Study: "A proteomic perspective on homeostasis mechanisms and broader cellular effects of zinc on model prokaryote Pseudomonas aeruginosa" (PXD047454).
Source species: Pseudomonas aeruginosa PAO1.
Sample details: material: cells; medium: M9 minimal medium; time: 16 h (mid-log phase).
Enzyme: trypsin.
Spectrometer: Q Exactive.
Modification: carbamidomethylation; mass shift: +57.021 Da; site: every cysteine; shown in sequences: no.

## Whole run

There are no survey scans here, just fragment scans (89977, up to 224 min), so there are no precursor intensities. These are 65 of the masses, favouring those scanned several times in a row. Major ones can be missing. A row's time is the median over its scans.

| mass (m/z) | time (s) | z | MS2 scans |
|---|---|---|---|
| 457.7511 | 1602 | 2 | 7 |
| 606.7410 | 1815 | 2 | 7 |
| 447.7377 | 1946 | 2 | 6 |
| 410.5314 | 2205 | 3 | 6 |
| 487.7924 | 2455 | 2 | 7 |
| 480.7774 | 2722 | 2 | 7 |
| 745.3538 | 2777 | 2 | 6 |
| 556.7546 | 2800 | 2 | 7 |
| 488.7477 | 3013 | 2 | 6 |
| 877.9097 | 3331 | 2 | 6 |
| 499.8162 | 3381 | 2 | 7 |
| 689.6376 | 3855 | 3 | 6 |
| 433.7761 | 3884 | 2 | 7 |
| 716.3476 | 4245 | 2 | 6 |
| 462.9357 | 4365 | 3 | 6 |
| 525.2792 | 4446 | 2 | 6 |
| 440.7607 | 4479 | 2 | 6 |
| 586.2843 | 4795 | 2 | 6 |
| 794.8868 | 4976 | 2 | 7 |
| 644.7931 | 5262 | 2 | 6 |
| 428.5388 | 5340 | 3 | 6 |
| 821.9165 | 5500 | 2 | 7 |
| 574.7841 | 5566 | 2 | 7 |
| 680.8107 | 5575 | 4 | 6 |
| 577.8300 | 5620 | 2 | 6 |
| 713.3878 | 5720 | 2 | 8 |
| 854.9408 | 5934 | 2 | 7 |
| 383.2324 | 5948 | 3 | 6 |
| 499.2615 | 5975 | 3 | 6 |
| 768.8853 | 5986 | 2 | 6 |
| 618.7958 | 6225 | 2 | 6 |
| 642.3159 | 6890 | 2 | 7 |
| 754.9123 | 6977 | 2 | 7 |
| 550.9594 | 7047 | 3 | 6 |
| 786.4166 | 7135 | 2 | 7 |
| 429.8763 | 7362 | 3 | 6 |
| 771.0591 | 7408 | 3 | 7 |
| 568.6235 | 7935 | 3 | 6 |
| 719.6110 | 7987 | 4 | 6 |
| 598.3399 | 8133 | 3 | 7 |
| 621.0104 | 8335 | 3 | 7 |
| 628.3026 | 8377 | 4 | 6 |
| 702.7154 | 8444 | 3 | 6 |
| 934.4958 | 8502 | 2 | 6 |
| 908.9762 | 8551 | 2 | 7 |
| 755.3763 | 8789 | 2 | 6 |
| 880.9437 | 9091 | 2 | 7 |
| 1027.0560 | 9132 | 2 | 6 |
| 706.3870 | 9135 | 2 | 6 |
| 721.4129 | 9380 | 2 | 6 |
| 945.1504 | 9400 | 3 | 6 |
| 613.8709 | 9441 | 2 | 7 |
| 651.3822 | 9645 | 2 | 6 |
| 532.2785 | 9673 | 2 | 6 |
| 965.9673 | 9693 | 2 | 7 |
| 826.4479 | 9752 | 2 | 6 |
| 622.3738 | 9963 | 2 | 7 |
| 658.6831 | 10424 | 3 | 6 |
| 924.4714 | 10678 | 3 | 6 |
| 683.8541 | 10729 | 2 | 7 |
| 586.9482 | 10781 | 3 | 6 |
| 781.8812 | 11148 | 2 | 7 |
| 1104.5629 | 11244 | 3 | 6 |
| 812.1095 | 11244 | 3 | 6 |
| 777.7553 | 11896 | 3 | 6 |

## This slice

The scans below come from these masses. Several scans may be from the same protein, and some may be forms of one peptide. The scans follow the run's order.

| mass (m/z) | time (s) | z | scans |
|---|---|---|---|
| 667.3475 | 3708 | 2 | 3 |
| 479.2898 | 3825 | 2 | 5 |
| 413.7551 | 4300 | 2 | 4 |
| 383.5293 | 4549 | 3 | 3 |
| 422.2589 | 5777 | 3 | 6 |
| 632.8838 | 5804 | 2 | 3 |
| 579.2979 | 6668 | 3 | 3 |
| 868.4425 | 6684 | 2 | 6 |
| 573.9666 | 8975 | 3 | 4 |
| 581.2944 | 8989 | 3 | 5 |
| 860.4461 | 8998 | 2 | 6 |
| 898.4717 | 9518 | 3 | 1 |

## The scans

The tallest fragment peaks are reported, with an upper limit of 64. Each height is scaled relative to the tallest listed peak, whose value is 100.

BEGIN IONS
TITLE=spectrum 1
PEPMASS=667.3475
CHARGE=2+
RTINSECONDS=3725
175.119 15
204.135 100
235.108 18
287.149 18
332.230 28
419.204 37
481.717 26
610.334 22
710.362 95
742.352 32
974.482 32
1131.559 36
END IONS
Marked peaks: 204.135 (y2 +GK), 332.230 (y3 +K), 419.204 (b3 +DFR), 742.352 (b6 +PPE), 235.108 (a2)
Peptide call: DFRPPEPYKGK (0.90)
From: Large ribosomal subunit protein uL6 (rplF, Q9HWF0)

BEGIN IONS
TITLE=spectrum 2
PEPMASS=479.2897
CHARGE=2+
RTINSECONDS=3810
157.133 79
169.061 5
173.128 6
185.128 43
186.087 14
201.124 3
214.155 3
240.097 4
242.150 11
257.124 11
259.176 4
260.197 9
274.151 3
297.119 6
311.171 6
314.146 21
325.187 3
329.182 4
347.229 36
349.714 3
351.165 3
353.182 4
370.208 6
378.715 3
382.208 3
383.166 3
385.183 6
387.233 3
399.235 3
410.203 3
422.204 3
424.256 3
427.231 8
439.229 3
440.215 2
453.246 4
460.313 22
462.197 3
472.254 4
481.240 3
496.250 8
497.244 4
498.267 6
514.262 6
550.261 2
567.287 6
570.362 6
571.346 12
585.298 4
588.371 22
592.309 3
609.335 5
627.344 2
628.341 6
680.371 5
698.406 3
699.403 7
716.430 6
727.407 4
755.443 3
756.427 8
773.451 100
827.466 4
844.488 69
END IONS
Marked peaks: 260.197 (y2 +IK), 347.229 (y3 +S), 460.313 (y4 +L), 588.371 (y5 +Q), 716.430 (y6 +Q), 773.451 (y7 +G), 387.233 (y7^2), 844.488 (y8 +A), 185.128 (b2 +LA), 242.150 (b3 +G), 370.208 (b4 +Q), 498.267 (b5 +Q), 570.362 (y5-18), 571.346 (y5-17), 699.403 (y6-17), 349.714 (y6-18^2), 755.443 (y7-18), 756.427 (y7-17), 378.715 (y7-17^2), 827.466 (y8-17), 353.182 (b4-17), 481.240 (b5-17), 680.371 (b7-18), 157.133 (a2), 214.155 (a3), 173.128 (internal-LS-28), 186.087 (internal-GQ), 201.124 (internal-LS), 257.124 (internal-QQ), 311.171 (internal-QLS-18), 314.146 (internal-GQQ), 329.182 (internal-QLS), 385.183 (internal-AGQQ), 427.231 (internal-GQQL)
Peptide call: LAGQQLSIK (0.99)
From: Large ribosomal subunit protein uL6 (rplF, Q9HWF0)

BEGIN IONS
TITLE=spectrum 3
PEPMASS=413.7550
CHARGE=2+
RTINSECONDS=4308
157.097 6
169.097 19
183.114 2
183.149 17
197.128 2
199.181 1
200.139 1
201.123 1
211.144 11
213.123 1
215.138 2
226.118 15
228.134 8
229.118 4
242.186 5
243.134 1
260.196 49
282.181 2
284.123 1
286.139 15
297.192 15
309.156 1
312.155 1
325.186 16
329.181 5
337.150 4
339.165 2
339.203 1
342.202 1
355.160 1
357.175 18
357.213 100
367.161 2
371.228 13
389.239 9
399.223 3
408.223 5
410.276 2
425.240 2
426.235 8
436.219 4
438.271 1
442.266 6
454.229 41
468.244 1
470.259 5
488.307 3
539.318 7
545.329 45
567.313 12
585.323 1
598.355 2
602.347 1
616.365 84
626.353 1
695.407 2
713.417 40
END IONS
Marked peaks: 260.196 (y2 +IK), 389.239 (y3 +E), 488.307 (y4 +V), 545.329 (y5 +G), 616.365 (y6 +A), 713.417 (y7 +P), 357.213 (y7^2), 211.144 (b2 +LP), 282.181 (b3 +A), 339.203 (b4 +G), 438.271 (b5 +V), 567.313 (b6 +E), 242.186 (y2-18), 371.228 (y3-18), 598.355 (y6-18), 695.407 (y7-18), 183.149 (a2), 410.276 (a5), 539.318 (a6), 157.097 (internal-GV), 169.097 (internal-PA), 201.123 (internal-VE-28), 215.138 (internal-EI-28), 226.118 (internal-PAG), 228.134 (internal-AGV), 229.118 (internal-VE), 243.134 (internal-EI), 286.139 (internal-GVE), 325.186 (internal-PAGV), 342.202 (internal-VEI), 357.175 (internal-AGVE), 399.223 (internal-GVEI), 454.229 (internal-PAGVE)
Peptide call: LPAGVEIK (0.99)
From: Large ribosomal subunit protein uL6 (rplF, Q9HWF0)

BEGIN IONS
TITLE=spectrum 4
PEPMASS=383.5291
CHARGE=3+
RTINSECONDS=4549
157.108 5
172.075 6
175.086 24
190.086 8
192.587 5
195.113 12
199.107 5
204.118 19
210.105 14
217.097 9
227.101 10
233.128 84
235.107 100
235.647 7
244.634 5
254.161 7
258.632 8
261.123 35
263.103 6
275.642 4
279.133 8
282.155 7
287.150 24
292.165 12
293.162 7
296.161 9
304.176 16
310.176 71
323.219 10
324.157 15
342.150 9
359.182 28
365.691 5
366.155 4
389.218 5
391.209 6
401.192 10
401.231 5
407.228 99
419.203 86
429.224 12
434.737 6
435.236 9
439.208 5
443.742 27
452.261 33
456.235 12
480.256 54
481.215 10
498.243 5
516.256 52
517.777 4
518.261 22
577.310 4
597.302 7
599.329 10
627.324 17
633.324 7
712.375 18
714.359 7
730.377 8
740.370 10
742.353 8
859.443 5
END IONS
Marked peaks: 310.176 (y2 +YK), 407.228 (y3 +P), 204.118 (y3^2), 633.324 (y5 +PE), 730.377 (y6 +P), 365.691 (y6^2), 443.742 (y7^2 +R), 296.161 (y7^3), 263.103 (b2 +DF), 419.203 (b3 +R), 210.105 (b3^2), 516.256 (b4 +P), 258.632 (b4^2), 742.353 (b6 +PE), 292.165 (y2-18), 389.218 (y3-18), 518.261 (y4-18), 434.737 (y7-18^2), 401.192 (b3-18), 498.243 (b4-18), 235.107 (a2), 391.209 (a3), 714.359 (a6), 195.113 (internal-PP), 199.107 (internal-PE-28), 227.101 (internal-PE), 233.128 (internal-PY-28), 254.161 (internal-RP), 261.123 (internal-PY), 304.176 (internal-FR), 324.157 (internal-PPE), 401.231 (internal-FRP), 480.256 (internal-RPPE)
Peptide call: DFRPPEPYK (0.99)
From: Large ribosomal subunit protein uL6 (rplF, Q9HWF0)

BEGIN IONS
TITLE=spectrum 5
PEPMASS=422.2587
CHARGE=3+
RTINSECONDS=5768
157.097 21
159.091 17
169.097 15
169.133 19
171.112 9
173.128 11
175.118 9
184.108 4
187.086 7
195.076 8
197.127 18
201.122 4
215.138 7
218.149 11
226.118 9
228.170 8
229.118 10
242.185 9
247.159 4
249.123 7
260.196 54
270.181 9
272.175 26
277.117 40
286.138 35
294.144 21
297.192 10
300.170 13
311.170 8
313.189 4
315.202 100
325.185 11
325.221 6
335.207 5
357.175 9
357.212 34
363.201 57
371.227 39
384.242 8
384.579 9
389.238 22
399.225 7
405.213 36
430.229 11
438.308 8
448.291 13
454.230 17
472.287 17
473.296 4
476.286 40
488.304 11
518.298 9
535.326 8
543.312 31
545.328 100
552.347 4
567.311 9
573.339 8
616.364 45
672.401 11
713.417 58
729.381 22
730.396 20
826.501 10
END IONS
Compared with scan 3, this peptide measures about 438.26 Da heavier. Recurring here: scan 3's y2, y3, y4, y5, y6, y7 and y7^2.
Marked peaks: 260.196 (y2 +IK), 389.238 (y3 +E), 488.304 (y4 +V), 545.328 (y5 +G), 616.364 (y6 +A), 713.417 (y7 +P), 357.212 (y7^2), 826.501 (y8 +L), 384.242 (y11^3 +PVK), 311.170 (b3 +NPV), 552.347 (b5 +KL), 242.185 (y2-18), 371.227 (y3-18), 300.170 (y6-17^2), 195.076 (b2-17), 294.144 (b3-17), 535.326 (b5-17), 184.108 (a2), 226.118 (internal-PAG), 286.138 (internal-GVE), 325.185 (internal-PAGV), 325.221 (internal-PVK), 357.175 (internal-AGVE), 399.225 (internal-GVEI), 438.308 (internal-PVKL), 454.230 (internal-PAGVE), 567.311 (internal-PAGVEI), 384.579 (y11^3+i)
Peptide call: NPVKLPAGVEIK (0.99)
From: Large ribosomal subunit protein uL6 (rplF, Q9HWF0)

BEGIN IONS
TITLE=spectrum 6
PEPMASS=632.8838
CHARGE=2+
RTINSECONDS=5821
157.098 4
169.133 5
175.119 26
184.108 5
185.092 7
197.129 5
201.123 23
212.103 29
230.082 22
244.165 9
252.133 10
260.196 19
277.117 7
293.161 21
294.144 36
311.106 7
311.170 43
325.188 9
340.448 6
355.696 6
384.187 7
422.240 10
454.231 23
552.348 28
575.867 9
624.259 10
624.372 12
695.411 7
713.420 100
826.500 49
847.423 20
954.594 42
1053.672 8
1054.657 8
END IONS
Same neutral mass as scan 5, in a different charge state. Shared peaks include that scan's b3, b5, y2, y7 and y8.
Marked peaks: 260.196 (y2 +IK), 713.420 (y7), 826.500 (y8 +L), 954.594 (y9 +K), 1053.672 (y10 +V), 575.867 (y11^2 +P), 212.103 (b2 +NP), 311.170 (b3 +V), 552.348 (b5 +KL), 695.411 (y7-18), 293.161 (b3-18), 294.144 (b3-17), 422.240 (b4-17), 184.108 (a2), 624.372 (p-17^2), 157.098 (internal-GV), 169.133 (internal-PV-28), 197.129 (internal-PV), 325.188 (internal-PAGV), 454.231 (internal-PAGVE)
Peptide call: NPVKLPAGVEIK (0.99)
From: Large ribosomal subunit protein uL6 (rplF, Q9HWF0)

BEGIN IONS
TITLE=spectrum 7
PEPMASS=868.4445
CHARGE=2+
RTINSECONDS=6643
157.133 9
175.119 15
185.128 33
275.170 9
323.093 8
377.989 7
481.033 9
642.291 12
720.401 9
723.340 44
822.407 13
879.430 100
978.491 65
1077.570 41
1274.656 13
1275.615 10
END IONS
Marked peaks: 175.119 (y1 +R), 723.340 (y6), 822.407 (y7 +V), 879.430 (y8 +G), 978.491 (y9 +V), 1077.570 (y10 +V), 185.128 (b2 +AL), 642.291 (b6-17), 157.133 (a2)
Peptide call: ALVNNM(+15.99)VVGVSQGFER (0.90)
From: Large ribosomal subunit protein uL6 (rplF, Q9HWF0)

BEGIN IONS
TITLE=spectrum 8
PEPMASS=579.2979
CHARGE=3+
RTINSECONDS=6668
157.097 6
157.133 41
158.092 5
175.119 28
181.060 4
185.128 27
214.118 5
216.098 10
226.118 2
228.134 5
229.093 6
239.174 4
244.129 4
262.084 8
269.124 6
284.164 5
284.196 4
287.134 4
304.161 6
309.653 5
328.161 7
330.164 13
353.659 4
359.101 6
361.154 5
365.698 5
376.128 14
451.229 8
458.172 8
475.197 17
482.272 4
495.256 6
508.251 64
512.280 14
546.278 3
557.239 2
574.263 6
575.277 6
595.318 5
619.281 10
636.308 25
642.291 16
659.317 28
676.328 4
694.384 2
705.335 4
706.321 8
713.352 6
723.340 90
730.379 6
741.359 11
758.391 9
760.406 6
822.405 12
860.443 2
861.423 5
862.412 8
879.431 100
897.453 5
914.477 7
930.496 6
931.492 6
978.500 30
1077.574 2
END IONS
The same neutral mass as scan 7, in a different charge state and at about the same time. Shared peaks include scan 7's b2, y1, y6, y7, y8, y9 and y10.
Marked peaks: 175.119 (y1 +R), 304.161 (y2 +E), 451.229 (y3 +F), 226.118 (y3^2), 508.251 (y4 +G), 636.308 (y5 +Q), 723.340 (y6 +S), 822.405 (y7 +V), 879.431 (y8 +G), 978.500 (y9 +V), 1077.574 (y10 +V), 185.128 (b2 +AL), 284.196 (b3 +V), 512.280 (b5 +NN), 659.317 (b6 +M(+15.99)), 758.391 (b7 +V), 914.477 (b9 +VG), 158.092 (y1-17), 287.134 (y2-17), 619.281 (y5-17), 309.653 (y5-18^2), 705.335 (y6-18), 706.321 (y6-17), 353.659 (y6-17^2), 861.423 (y8-18), 862.412 (y8-17), 495.256 (b5-17), 595.318 (b6-64), 642.291 (b6-17), 694.384 (b7-64), 741.359 (b7-17), 897.453 (b9-17), 157.133 (a2), 157.097 (internal-VG), 214.118 (internal-VN), 216.098 (internal-SQ), 229.093 (internal-NN), 244.129 (internal-GVS), 262.084 (internal-NM(+15.99)), 328.161 (internal-VNN), 361.154 (internal-NM(+15.99)V), 376.128 (internal-NNM(+15.99)), 475.197 (internal-VNNM(+15.99))
Peptide call: ALVNNM(+15.99)VVGVSQGFER (0.99)
From: Large ribosomal subunit protein uL6 (rplF, Q9HWF0)

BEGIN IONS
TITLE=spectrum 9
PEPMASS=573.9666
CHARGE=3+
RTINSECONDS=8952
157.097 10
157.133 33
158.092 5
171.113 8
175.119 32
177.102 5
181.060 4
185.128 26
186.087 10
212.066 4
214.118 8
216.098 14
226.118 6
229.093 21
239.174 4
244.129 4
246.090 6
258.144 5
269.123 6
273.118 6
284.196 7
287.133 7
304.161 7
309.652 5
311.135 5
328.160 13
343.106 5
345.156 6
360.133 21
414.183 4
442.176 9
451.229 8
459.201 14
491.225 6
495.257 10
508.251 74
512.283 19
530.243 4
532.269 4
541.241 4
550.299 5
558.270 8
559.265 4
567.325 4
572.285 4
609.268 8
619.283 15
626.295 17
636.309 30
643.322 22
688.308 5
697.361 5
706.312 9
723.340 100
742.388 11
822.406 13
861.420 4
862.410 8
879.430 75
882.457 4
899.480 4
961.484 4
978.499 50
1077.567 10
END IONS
Against scan 8, the neutral mass is about 15.99 Da lighter. Recurring here: that scan's y3^2, y4, y5, y6, y7, y8, y9 and y10. Moved by the same mass: scan 8's b6 to 643.322, b7 to 742.388.
Marked peaks: 175.119 (y1 +R), 304.161 (y2 +E), 451.229 (y3 +F), 226.118 (y3^2), 508.251 (y4 +G), 636.309 (y5 +Q), 723.340 (y6 +S), 822.406 (y7 +V), 879.430 (y8 +G), 978.499 (y9 +V), 1077.567 (y10 +V), 185.128 (b2 +AL), 284.196 (b3 +V), 512.283 (b5 +NN), 643.322 (b6 +M), 742.388 (b7 +V), 158.092 (y1-17), 287.133 (y2-17), 491.225 (y4-17), 619.283 (y5-17), 309.652 (y5-18^2), 706.312 (y6-17), 861.420 (y8-18), 862.410 (y8-17), 495.257 (b5-17), 626.295 (b6-17), 157.133 (a2), 157.097 (internal-VG), 186.087 (internal-QG), 214.118 (internal-VN), 216.098 (internal-SQ), 229.093 (internal-NN), 244.129 (internal-GVS), 246.090 (internal-NM), 273.118 (internal-SQG), 328.160 (internal-VNN), 345.156 (internal-NMV), 360.133 (internal-NNM), 459.201 (internal-VNNM)
Peptide call: ALVNNMVVGVSQGFER (0.99)
From: Large ribosomal subunit protein uL6 (rplF, Q9HWF0)

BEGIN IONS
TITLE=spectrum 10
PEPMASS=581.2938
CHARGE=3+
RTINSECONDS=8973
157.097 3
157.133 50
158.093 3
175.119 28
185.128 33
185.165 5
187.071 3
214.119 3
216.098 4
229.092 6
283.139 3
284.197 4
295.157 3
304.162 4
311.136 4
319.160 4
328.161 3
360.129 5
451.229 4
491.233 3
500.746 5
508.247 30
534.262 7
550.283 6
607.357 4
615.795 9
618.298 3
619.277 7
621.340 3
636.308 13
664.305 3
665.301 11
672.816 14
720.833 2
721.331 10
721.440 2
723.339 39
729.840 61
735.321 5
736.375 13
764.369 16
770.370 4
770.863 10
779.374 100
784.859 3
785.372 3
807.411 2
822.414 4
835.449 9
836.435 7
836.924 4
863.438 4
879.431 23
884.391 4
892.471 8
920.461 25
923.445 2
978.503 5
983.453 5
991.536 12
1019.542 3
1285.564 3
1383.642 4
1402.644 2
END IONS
Marked peaks: nothing assigned
Peptide call: not identified

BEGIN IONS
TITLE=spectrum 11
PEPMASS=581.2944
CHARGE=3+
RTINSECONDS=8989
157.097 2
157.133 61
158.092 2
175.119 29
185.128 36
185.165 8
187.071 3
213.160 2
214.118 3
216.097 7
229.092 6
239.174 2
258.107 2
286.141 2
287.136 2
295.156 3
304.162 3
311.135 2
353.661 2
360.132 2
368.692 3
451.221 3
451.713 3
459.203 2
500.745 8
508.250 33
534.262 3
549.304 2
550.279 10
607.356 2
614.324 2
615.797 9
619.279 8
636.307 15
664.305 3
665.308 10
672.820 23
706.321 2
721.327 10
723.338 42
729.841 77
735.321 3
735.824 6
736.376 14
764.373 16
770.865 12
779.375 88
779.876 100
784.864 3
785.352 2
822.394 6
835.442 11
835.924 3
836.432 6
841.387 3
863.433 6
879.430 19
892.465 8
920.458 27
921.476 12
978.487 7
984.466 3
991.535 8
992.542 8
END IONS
Marked peaks: nothing assigned
Peptide call: not identified

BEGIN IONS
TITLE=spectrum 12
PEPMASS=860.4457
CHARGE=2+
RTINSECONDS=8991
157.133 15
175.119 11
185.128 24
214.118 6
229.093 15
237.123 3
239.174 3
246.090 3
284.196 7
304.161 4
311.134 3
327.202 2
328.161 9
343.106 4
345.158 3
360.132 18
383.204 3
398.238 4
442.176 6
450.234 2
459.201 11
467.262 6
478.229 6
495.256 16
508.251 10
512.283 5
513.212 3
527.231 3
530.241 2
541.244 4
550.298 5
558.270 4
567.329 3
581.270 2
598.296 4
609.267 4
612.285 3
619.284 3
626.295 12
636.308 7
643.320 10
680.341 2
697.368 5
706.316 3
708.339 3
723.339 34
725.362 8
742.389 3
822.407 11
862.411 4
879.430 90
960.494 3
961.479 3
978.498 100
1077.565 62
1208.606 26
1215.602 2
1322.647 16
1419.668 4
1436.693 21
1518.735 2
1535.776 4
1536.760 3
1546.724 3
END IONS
Same neutral mass as scan 9, in a different charge state. Recurring here: that scan's y2, y4, y5, y6, y7, y8, y9 and y10.
Marked peaks: 175.119 (y1 +R), 304.161 (y2 +E), 508.251 (y4 +GF), 636.308 (y5 +Q), 723.339 (y6 +S), 822.407 (y7 +V), 879.430 (y8 +G), 978.498 (y9 +V), 1077.565 (y10 +V), 1208.606 (y11 +M), 1322.647 (y12 +N), 1436.693 (y13 +N), 185.128 (b2 +AL), 284.196 (b3 +V), 398.238 (b4 +N), 512.283 (b5 +N), 643.320 (b6 +M), 742.389 (b7 +V), 619.284 (y5-17), 706.316 (y6-17), 862.411 (y8-17), 960.494 (y9-18), 961.479 (y9-17), 1419.668 (y13-17), 1518.735 (y14-17), 495.256 (b5-17), 626.295 (b6-17), 725.362 (b7-17), 157.133 (a2), 214.118 (internal-VN), 229.093 (internal-NN), 246.090 (internal-NM), 327.202 (internal-LVN), 328.161 (internal-VNN), 345.158 (internal-NMV), 360.132 (internal-NNM), 459.201 (internal-VNNM)
Peptide call: ALVNNMVVGVSQGFER (0.99)
From: Large ribosomal subunit protein uL6 (rplF, Q9HWF0)

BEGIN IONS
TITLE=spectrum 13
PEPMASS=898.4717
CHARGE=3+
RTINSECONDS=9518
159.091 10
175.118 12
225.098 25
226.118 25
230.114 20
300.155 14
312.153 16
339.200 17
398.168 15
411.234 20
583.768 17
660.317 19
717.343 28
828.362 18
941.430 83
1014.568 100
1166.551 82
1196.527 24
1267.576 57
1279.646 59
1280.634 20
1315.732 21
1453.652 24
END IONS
Marked peaks: 1014.568 (y9), 1315.732 (y12 +AET), 225.098 (b2 +SH), 828.362 (b7), 941.430 (b8 +L), 1166.551 (b11 +PAG), 583.768 (b11^2), 1279.646 (b12 +I), 226.118 (internal-PAG), 230.114 (internal-QT), 300.155 (internal-VAE), 717.343 (internal-PVDYEL)
Peptide call: SHPVDYELPAGIVAETPSQTDILIK (0.90)
From: Large ribosomal subunit protein uL6 (rplF, Q9HWF0)

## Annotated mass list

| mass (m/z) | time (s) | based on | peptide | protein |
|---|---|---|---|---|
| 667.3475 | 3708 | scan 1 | DFRPPEPYKGK | rplF |
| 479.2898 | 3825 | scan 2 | LAGQQLSIK | rplF |
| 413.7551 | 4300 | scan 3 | LPAGVEIK | rplF |
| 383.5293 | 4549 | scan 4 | DFRPPEPYK | rplF |
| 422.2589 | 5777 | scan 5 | NPVKLPAGVEIK | rplF |
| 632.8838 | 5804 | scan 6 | NPVKLPAGVEIK | rplF |
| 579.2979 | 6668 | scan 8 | ALVNNM(+15.99)VVGVSQGFER | rplF |
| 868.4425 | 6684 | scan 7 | ALVNNM(+15.99)VVGVSQGFER | rplF |
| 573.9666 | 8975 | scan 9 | ALVNNMVVGVSQGFER | rplF |
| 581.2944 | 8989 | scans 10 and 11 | unassigned | - |
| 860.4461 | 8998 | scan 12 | ALVNNMVVGVSQGFER | rplF |
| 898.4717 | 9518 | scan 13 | SHPVDYELPAGIVAETPSQTDILIK | rplF |

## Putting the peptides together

- Scans 1, 2, 3, 4, 5, 6, 7, 8, 9, 12 and 13: 7 peptides of Large ribosomal subunit protein uL6 (rplF, Q9HWF0). These scans cover residues 7-27, 70-85, 110-134 and 150-160 of its 177 residues.